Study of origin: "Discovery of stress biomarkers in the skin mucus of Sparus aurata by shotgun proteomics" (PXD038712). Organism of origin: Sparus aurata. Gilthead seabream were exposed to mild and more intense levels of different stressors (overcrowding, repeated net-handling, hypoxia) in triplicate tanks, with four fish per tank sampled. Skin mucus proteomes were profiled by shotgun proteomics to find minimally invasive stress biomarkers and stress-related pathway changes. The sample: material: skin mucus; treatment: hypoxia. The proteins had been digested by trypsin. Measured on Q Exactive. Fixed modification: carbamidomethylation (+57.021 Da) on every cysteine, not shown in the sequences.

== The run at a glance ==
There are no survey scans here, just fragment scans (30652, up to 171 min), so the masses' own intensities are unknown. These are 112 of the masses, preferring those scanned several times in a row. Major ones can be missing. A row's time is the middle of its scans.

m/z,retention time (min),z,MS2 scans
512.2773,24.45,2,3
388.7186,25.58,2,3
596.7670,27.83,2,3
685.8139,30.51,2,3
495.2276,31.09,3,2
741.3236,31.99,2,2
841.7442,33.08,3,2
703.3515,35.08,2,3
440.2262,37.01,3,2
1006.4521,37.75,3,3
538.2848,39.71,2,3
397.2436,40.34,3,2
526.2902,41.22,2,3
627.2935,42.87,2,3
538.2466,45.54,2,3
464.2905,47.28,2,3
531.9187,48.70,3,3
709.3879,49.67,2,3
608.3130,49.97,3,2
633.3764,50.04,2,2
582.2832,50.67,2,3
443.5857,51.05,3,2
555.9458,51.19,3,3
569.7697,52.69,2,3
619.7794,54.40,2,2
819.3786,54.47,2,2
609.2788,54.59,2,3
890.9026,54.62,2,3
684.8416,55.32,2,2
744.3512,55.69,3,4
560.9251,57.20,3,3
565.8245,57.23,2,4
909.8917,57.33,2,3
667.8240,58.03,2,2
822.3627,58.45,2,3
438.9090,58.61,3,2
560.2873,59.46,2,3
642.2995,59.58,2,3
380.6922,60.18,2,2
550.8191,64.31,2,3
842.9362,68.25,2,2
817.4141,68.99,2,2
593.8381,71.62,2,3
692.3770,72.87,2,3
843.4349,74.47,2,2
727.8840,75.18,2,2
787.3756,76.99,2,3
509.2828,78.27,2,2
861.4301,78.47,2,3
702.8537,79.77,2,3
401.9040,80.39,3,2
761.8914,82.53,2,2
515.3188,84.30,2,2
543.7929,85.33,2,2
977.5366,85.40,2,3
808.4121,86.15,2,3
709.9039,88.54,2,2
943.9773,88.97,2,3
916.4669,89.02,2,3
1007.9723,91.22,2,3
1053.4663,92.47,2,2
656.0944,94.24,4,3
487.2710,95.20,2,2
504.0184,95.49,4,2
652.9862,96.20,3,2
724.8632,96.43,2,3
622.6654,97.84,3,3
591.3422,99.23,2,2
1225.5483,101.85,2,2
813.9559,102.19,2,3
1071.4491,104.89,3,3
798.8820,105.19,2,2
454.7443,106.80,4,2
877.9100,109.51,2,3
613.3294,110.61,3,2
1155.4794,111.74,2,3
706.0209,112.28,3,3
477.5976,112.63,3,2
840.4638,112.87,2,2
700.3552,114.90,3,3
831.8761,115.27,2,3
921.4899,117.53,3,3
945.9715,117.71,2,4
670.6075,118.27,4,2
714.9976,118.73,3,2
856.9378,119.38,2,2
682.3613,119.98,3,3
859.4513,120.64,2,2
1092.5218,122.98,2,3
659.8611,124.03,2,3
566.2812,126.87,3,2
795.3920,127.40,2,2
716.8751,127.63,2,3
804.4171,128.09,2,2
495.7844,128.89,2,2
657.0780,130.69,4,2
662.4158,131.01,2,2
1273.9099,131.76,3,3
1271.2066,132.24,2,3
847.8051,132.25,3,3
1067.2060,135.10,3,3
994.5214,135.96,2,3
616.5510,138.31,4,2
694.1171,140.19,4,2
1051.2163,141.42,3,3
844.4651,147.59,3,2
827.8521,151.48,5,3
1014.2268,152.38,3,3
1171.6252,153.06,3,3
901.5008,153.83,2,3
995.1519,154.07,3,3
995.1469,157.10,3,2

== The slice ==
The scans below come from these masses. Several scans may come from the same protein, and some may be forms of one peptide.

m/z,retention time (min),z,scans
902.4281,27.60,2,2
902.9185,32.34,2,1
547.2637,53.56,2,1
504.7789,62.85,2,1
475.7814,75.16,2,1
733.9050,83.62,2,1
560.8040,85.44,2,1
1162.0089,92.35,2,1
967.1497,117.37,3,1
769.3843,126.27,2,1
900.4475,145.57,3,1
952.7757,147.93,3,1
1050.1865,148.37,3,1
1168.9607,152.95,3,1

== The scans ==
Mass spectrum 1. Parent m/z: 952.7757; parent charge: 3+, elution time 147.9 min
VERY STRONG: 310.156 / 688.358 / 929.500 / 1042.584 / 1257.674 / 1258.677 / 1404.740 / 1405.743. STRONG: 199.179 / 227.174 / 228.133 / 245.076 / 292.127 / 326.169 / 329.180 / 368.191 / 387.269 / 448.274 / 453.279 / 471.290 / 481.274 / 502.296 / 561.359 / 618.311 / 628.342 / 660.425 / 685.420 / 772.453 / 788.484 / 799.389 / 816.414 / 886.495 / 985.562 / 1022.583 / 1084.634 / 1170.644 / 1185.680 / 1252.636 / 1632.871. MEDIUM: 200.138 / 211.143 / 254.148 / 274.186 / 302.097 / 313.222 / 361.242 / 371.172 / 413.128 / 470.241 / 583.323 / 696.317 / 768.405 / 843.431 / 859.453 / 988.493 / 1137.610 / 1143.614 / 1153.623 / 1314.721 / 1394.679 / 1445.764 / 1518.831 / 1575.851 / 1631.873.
Possible peptides:
1. LLEDFLQEGEDADEDDAYQVLSTLK | probable
From: Cohesin subunit SA (STAG2, A0A671YXC6)
Ion assignments:
199.179  a2
227.174  b2
361.242  y3
448.274  y4
561.359  y5
618.311  b5
660.425  y6
788.484  y7
859.453  b7
988.493  b8
1022.583  y9
1137.610  y10
1252.636  y11

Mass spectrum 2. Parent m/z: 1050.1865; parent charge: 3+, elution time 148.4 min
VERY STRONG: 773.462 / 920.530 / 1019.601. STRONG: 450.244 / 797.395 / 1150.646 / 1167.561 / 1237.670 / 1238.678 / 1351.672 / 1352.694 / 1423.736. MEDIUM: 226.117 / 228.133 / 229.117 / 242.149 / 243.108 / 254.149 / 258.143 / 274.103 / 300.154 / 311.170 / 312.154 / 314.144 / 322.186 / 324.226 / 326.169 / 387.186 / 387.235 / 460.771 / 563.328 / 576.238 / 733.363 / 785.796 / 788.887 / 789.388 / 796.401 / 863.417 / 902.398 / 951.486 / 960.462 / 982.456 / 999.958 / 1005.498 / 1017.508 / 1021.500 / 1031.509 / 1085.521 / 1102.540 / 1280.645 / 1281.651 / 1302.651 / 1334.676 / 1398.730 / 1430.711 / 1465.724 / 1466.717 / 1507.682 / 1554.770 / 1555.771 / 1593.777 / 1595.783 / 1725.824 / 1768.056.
Possible peptides:
1. TVGELNSLHSELANQMADSMVFPLIQFR via the M+1 peak | likely
From: DCC-interacting protein 13-beta (APPL2, A0A671YMC7), if the peptide is right
Ion assignments:
228.133  LN internal
242.149  IQ internal
243.108  NQ internal
258.143  b3
274.103  ADS internal
300.154  GEL internal
314.144  ANQ internal
322.186  y2
324.226  PLI internal
387.186  b4
387.235  y6++
450.244  y3
460.771  y7++
563.328  y4
733.363  b14++
773.462  y6
788.887  b15-NH3++
789.388  b15-NH3++ 13C
797.395  b15++
920.530  y7
951.486  b9
1019.601  y8
1021.500  b10-NH3
1150.646  y9
1167.561  b11
1237.670  y10
1238.678  y10 13C
1280.645  b12
1281.651  b12 13C
1351.672  b13
1352.694  y11
1423.736  y12
1465.724  b14
1466.717  b14 13C
1554.770  y13
1555.771  y13 13C
1593.777  b15

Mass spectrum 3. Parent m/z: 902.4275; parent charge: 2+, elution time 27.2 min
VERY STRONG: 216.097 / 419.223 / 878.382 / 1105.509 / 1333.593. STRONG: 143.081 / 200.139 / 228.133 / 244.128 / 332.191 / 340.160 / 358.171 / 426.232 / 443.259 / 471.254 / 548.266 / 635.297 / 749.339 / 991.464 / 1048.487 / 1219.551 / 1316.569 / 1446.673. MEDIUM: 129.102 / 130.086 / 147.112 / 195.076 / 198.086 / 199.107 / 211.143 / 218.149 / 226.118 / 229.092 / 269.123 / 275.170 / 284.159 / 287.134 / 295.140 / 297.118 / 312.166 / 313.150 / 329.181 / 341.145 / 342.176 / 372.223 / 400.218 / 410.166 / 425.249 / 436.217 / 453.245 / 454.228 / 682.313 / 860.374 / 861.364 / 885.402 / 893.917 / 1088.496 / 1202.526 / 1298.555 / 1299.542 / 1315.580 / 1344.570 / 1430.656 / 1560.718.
Possible peptides:
1. AATNINNGGLENSESGGAK | confident
From: Amine oxidase (LOC115589981, A0A671U7Z9)
Ion assignments:
129.102  y1-H2O
130.086  y1-NH3
143.081  b2
147.112  y1
198.086  TN-H2O internal
200.139  y2-H2O
216.097  TN internal
218.149  y2
226.118  b3-H2O
228.133  NI internal
229.092  NN internal
244.128  b3
269.123  ATN-H2O internal
275.170  y3
287.134  ATN internal
329.181  TNI internal
332.191  y4
340.160  b4-H2O
341.145  b4-NH3
342.176  NIN internal
358.171  b4
400.218  ATNI internal
419.223  y5
443.259  a5
453.245  b5-H2O
454.228  b5-NH3
471.254  b5
548.266  y6
635.297  y7
682.313  b7-NH3
749.339  y8
860.374  y9-H2O
878.382  y9
893.917  precursor-NH3++
991.464  y10
1048.487  y11
1105.509  y12
1202.526  y13-NH3
1219.551  y13
1315.580  y14-H2O
1316.569  y14-NH3
1333.593  y14
1446.673  y15
1560.718  y16

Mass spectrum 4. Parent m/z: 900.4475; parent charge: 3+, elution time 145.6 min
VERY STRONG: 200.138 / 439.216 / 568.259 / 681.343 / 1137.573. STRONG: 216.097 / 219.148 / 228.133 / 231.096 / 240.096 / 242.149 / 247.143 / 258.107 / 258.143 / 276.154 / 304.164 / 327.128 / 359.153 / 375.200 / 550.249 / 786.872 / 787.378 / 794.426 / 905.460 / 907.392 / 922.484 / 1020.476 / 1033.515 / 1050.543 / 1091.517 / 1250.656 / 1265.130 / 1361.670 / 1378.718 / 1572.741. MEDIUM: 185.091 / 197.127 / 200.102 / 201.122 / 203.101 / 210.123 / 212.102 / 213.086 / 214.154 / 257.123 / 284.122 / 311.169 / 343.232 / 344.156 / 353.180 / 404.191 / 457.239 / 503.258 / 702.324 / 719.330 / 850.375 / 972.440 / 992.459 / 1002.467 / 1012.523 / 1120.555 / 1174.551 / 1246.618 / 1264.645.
Possible peptides:
1. VFGAQSEMGLATEQLSQQLLEYEK | confident
From: DCC-interacting protein 13-beta (APPL2, A0A671YMC7)
Ion assignments:
200.102  AQ internal
201.122  LS internal
203.101  TE-CO internal
213.086  TE-H2O internal
214.154  QL-CO internal
216.097  QS internal
219.148  a2
231.096  TE internal
240.096  EQ-H2O internal
242.149  QL internal
247.143  b2
257.123  QQ internal
258.107  EQ internal
258.143  y2-H2O
276.154  y2
304.164  b3
344.156  SQQ internal
359.153  TEQ internal
375.200  b4
404.191  FGAQ internal
439.216  y3
457.239  QLSQ internal
503.258  b5
550.249  y4-H2O
568.259  y4
681.343  y5
719.330  b7
794.426  y6
850.375  b8
905.460  y7-NH3
907.392  b9
922.484  y7
1002.467  b10-H2O
1020.476  b10
1033.515  y8-NH3
1050.543  y8
1091.517  b11
1120.555  y9-NH3
1137.573  y9
1174.551  b12-H2O
1250.656  y10
1378.718  y11

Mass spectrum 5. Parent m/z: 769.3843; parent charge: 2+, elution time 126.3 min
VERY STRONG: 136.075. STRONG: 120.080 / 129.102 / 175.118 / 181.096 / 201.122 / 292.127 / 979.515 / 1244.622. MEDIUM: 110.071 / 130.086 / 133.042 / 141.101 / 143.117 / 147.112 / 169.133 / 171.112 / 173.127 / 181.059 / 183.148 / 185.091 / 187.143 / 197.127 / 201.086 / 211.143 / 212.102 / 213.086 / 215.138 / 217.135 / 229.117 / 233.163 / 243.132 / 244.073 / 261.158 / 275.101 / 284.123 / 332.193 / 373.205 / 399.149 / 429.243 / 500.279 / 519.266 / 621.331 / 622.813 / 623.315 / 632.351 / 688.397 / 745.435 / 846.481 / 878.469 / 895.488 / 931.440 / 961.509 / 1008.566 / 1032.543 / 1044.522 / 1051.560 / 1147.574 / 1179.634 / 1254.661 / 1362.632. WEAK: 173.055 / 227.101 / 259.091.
Possible peptides:
1. GDEEVITTLQSFAK | probable
From: DCC-interacting protein 13-beta (APPL2, A0A671YMC7)
Ion assignments:
120.080  F immonium
129.102  y1-H2O
130.086  y1-NH3
147.112  y1
173.055  b2
201.122  y2-NH3
878.469  y8-NH3
895.488  y8
1008.566  y9

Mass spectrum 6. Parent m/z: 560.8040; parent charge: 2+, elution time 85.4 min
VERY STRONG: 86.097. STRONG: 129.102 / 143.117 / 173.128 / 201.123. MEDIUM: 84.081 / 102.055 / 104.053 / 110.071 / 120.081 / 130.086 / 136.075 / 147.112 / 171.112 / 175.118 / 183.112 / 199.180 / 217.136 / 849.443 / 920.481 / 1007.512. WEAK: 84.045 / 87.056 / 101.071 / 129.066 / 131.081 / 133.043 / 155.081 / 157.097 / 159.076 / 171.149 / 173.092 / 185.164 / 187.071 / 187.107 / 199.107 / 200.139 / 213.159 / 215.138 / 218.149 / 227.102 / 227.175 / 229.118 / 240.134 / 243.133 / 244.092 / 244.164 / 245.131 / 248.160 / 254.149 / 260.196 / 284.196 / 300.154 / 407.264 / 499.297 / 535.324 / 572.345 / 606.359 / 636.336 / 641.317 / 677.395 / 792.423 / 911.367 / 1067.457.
Possible peptides:
1. ISAGDAAQFLK | confident
From: Epidermal growth factor receptor substrate 15-like 1 (LOC115572394, A0A671YVW7)
Ion assignments:
84.045  Q-NH3 immonium
84.081  K-NH3 immonium
86.097  L/I immonium
101.071  Q immonium
120.081  F immonium
129.066  AG internal
129.102  y1-H2O
130.086  y1-NH3
131.081  SA-CO internal
147.112  y1
159.076  SA internal
173.128  a2
183.112  b2-H2O
187.071  DA internal
201.123  b2
244.092  AGD internal
244.164  a3
254.149  b3-H2O
260.196  y2
407.264  y3
535.324  y4
606.359  y5
677.395  y6
792.423  y7
849.443  y8
920.481  y9
1007.512  y10

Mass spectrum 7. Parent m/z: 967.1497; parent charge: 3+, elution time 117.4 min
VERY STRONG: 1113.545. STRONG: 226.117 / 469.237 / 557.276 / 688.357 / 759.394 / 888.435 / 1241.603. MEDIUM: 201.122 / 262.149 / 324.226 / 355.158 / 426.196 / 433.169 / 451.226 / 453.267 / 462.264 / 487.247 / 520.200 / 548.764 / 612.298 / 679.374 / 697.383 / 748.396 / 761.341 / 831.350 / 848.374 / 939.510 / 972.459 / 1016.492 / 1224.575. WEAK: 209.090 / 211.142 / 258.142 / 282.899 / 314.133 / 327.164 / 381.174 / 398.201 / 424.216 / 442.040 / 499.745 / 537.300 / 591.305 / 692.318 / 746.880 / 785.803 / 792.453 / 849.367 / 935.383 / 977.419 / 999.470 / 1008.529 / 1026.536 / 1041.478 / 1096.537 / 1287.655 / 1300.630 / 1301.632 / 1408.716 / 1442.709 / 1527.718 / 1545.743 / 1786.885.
Possible peptides:
1. SLGTGAPIIESPYGDSIQPQEAPESISR | confident
From: Cleavage stimulation factor, 3' pre-RNA, subunit 2 (CSTF2, A0A671W9D6)
Ion assignments:
201.122  b2
211.142  PI internal
226.117  QP internal
258.142  b3
262.149  y2
314.133  ESP internal
324.226  PII internal
327.164  TGAP internal
355.158  PQE internal
398.201  b5-H2O
426.196  PQEA internal
433.169  PYGD internal
453.267  PIIE internal
462.264  y4
469.237  b6-H2O
487.247  b6
499.745  y9-H2O++
520.200  PYGDS internal
548.764  y10-NH3++
557.276  y10++
591.305  y5
612.298  y11-H2O++
679.374  b8-H2O
688.357  y6
697.383  b8
759.394  y7
792.453  b9-H2O
888.435  y8
939.510  b10
999.470  y9-NH3
1008.529  b11-H2O
1016.492  y9
1026.536  b11
1113.545  y10
1224.575  y11-NH3
1241.603  y11
1527.718  b16-H2O
1545.743  b16
1786.885  b18

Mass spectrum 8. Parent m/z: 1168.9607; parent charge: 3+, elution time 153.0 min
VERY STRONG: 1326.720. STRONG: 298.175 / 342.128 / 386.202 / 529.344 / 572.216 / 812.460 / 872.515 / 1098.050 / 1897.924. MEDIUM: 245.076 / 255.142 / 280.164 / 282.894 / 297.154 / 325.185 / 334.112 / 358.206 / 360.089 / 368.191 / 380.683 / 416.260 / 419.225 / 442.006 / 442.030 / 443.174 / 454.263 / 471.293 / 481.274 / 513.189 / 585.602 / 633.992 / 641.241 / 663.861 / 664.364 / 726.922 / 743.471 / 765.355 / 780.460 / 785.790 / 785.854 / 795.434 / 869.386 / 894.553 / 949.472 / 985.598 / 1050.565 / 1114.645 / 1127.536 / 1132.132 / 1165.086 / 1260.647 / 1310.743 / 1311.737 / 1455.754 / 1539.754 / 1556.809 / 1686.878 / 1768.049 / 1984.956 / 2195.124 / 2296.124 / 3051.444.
Possible peptides:
1. SGLGALPLALFNGVPLSPDETEPDELETIILQR | probable
From: UDP-glucose ceramide glucosyltransferase-like 1 (UGGT2, A0A671W0D9)
Ion assignments:
245.076  DE internal
280.164  PLS-H2O internal
297.154  b4-H2O
298.175  PLS internal
342.128  PDE internal
358.206  a5
368.191  b5-H2O
386.202  b5
416.260  y3
443.174  PDET internal
481.274  b6-H2O
529.344  y4
572.216  PDETE internal
663.861  y11++
664.364  y11++ 13C
743.471  y6
780.460  b9
872.515  y7
949.472  y16++
985.598  y8
1098.050  y19++
1114.645  y9
1310.743  b14
1311.737  b14 13C
1326.720  y11
1455.754  y12
1556.809  y13
1897.924  y16
1984.956  y17
2195.124  y19

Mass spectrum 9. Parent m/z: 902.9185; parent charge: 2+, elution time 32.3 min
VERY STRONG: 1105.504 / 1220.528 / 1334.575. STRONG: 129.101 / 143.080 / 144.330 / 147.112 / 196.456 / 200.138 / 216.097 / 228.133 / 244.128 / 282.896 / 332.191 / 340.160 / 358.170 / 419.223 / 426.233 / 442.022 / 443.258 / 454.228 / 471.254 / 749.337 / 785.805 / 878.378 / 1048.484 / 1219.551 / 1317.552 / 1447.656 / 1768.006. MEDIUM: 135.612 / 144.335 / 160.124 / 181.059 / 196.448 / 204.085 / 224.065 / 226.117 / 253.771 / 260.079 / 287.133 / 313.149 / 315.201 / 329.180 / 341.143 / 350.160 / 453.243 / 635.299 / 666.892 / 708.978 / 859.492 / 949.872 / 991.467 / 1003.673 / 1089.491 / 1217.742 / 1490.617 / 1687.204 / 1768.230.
Relative to scan 3, this peptide measures about 0.98 Da heavier. The peaks in common include scan 3's y4, y5, y7, y8, y9, y10, y11 and y12. Moved by the same mass: that scan's y13 to 1220.528, y14 to 1334.575, y15 to 1447.656.
Possible peptides:
1. AATNINN(deam)GGLENSESGGAK | probable
2. AATNIN(deam)NGGLENSESGGAK | unlikely
Positional isomers that this scan does not fully resolve.
From: Amine oxidase (LOC115589981, A0A671U7Z9)
Ion assignments (best match):
129.101  y1-H2O
143.080  b2
147.112  y1
200.138  y2-H2O
216.097  TN internal
226.117  b3-H2O
228.133  NI internal
244.128  b3
287.133  ATN internal
329.180  TNI internal
332.191  y4
340.160  b4-H2O
341.143  b4-NH3
358.170  b4
419.223  y5
443.258  a5
453.243  b5-H2O
454.228  b5-NH3
471.254  b5
635.299  y7
749.337  y8
878.378  y9
991.467  y10
1048.484  y11
1105.504  y12
1220.528  y13
1317.552  y14-NH3
1334.575  y14
1447.656  y15

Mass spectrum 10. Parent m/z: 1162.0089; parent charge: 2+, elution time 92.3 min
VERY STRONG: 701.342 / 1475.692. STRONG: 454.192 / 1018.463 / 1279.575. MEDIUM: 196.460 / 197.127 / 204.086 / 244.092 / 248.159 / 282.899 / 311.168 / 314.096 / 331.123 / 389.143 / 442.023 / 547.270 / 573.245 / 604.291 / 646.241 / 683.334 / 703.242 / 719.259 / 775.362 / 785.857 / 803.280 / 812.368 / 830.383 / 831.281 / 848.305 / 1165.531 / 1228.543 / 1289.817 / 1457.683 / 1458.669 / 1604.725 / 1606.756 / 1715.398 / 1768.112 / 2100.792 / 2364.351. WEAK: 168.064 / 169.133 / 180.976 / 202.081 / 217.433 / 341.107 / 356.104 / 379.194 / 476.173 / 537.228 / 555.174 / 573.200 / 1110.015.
Possible peptides:
1. SDWSNEEPVNFSTEPGPSDTK | confident
From: RING-type domain-containing protein (A0A671W7Y2)
Ion assignments:
169.133  PV-CO internal
197.127  PV internal
202.081  SN internal
244.092  NE internal
248.159  y2
311.168  PVN internal
331.123  SNE internal
389.143  b3
454.192  PGPSD internal
476.173  b4
547.270  y5
604.291  y6
683.334  y7-H2O
701.342  y7
719.259  b6
812.368  y8-H2O
830.383  y8
831.281  b7-NH3
848.305  b7
1018.463  y10
1165.531  y11
1279.575  y12
1457.683  y14-H2O
1458.669  y14-NH3
1475.692  y14
1604.725  y15

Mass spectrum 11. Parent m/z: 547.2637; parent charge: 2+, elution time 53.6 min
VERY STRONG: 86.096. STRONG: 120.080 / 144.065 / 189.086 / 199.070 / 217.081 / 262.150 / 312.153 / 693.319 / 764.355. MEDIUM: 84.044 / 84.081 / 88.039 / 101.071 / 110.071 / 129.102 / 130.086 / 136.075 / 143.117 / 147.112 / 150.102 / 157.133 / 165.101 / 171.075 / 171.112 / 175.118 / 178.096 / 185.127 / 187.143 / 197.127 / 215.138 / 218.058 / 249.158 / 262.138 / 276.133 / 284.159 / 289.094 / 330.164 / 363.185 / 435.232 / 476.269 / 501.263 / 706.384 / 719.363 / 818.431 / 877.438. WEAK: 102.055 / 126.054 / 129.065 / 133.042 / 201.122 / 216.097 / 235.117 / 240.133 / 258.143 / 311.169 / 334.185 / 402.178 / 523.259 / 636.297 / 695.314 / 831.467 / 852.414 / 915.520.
Possible peptides:
1. DTLAGCLTDK | confident
From: Amine oxidase (LOC115589981, A0A671U7Z9)
Ion assignments:
84.081  K-NH3 immonium
86.096  L/I immonium
88.039  a1
101.071  AG-CO internal
129.065  AG internal
129.102  y1-H2O
130.086  y1-NH3
133.042  C(cam) immonium
147.112  y1
157.133  LA-CO internal
185.127  LA internal
187.143  TL-CO internal
189.086  a2
197.127  TL-H2O internal
199.070  b2-H2O
215.138  TL internal
217.081  b2
218.058  GC internal
262.138  y2
289.094  AGC internal
312.153  b3-H2O
330.164  b3
363.185  y3
402.178  LAGC internal
476.269  y4
636.297  y5
693.319  y6
764.355  y7
877.438  y8

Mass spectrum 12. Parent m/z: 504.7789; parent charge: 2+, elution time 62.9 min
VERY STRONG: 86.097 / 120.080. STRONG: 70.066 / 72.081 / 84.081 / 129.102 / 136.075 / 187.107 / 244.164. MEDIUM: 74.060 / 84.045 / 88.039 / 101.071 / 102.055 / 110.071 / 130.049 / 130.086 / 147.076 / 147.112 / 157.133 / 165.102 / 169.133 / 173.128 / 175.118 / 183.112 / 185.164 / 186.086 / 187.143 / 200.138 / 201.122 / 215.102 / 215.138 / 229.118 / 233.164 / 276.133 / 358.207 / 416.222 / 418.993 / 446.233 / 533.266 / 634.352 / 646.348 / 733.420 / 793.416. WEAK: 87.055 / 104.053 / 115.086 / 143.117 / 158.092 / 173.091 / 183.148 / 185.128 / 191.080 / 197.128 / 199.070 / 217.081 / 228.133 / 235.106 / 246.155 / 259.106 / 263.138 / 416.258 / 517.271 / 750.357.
Possible peptides:
1. FQVYINPK | confident
From: RRM domain-containing protein (A0A671UMH3)
Ion assignments:
70.066  P immonium
72.081  V immonium
84.045  Q-NH3 immonium
84.081  K-NH3 immonium
86.097  L/I immonium
87.055  N immonium
101.071  Q immonium
120.080  F immonium
129.102  y1-H2O
130.086  y1-NH3
136.075  Y immonium
147.112  y1
200.138  QV-CO internal
228.133  QV internal
244.164  y2
259.106  b2-NH3
263.138  VY internal
276.133  b2
358.207  y3
634.352  y5
733.420  y6

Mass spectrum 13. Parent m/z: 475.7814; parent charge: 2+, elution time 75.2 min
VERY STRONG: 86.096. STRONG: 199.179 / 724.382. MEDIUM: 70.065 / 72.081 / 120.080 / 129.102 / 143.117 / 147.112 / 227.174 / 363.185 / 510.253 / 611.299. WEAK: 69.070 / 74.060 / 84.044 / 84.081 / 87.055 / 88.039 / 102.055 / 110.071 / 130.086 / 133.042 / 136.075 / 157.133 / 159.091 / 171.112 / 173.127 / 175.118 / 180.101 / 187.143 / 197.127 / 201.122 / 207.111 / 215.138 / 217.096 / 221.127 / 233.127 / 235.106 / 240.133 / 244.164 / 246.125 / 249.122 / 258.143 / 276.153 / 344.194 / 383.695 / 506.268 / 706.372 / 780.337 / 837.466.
Possible peptides:
1. IILTFSEK | confident
From: Amine oxidase (LOC115589981, A0A671U7Z9)
Ion assignments:
74.060  T immonium
84.044  E-H2O immonium
84.081  K-NH3 immonium
86.096  L/I immonium
102.055  E immonium
120.080  F immonium
129.102  y1-H2O
130.086  y1-NH3
147.112  y1
187.143  LT-CO internal
197.127  LT-H2O internal
199.179  a2
207.111  FS-CO internal
215.138  LT internal
217.096  FS-H2O internal
221.127  TF-CO internal
227.174  b2
235.106  FS internal
249.122  TF internal
258.143  y2-H2O
276.153  y2
363.185  y3
510.253  y4
611.299  y5
706.372  y6-H2O
724.382  y6
837.466  y7

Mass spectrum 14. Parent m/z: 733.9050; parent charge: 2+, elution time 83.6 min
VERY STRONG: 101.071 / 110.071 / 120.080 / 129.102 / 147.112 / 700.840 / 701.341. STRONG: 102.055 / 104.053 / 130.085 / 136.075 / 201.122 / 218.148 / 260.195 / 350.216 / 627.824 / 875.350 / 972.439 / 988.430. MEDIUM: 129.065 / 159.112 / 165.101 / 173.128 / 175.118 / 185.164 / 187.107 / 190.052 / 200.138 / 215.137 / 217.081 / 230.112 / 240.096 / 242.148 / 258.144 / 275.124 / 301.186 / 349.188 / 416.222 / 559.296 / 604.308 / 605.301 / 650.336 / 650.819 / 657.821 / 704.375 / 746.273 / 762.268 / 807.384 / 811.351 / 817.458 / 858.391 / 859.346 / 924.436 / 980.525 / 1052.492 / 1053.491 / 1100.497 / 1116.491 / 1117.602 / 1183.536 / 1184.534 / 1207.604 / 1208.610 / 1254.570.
Possible peptides:
1. IVHHYISELDIK | confident
From: Amine oxidase (LOC115589981, A0A671U7Z9)
Ion assignments:
102.055  E immonium
110.071  H immonium
129.102  y1-H2O
130.085  y1-NH3
136.075  Y immonium
147.112  y1
185.164  a2
260.195  y2
350.216  b3
559.296  y9++
604.308  b10++
627.824  y10++
650.336  b5
704.375  y6
817.458  y7
980.525  y8
1207.604  b10
1208.610  b10 13C

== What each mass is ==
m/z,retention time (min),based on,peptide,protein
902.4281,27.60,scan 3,AATNINNGGLENSESGGAK,Amine oxidase (A0A671U7Z9)
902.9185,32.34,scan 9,AATNINN(deam)GGLENSESGGAK (site uncertain),Amine oxidase (A0A671U7Z9)
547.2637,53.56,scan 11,DTLAGCLTDK,Amine oxidase (A0A671U7Z9)
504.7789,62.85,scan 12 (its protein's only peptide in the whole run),FQVYINPK,RRM domain-containing protein (A0A671UMH3) (rests on one peptide)
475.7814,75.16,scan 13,IILTFSEK,Amine oxidase (A0A671U7Z9)
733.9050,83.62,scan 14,IVHHYISELDIK,Amine oxidase (A0A671U7Z9)
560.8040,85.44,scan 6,ISAGDAAQFLK,Epidermal growth factor receptor substrate 15-like 1 (A0A671YVW7)
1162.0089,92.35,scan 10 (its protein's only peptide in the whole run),SDWSNEEPVNFSTEPGPSDTK,RING-type domain-containing protein (A0A671W7Y2) (rests on one peptide)
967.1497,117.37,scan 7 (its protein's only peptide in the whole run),SLGTGAPIIESPYGDSIQPQEAPESISR,CSTF2 (rests on one peptide)
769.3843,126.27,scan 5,GDEEVITTLQSFAK,APPL2
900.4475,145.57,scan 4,VFGAQSEMGLATEQLSQQLLEYEK,APPL2
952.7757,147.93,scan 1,LLEDFLQEGEDADEDDAYQVLSTLK,STAG2
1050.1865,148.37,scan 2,TVGELNSLHSELANQMADSMVFPLIQFR via the M+1 peak (uncertain),"APPL2, if the peptide is right"
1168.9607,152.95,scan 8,SGLGALPLALFNGVPLSPDETEPDELETIILQR,UGGT2

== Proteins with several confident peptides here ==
- Scans 3, 9, 11, 13 and 14: 4 peptides of Amine oxidase (LOC115589981, A0A671U7Z9). These scans cover residues 46-55, 138-149, 370-377 and 519-537 of its 542 residues.
- Scans 4 and 5: 2 peptides of DCC-interacting protein 13-beta (APPL2, A0A671YMC7). These scans cover residues 108-131 and 139-152 of its 723 residues. Scan 2 may belong here too.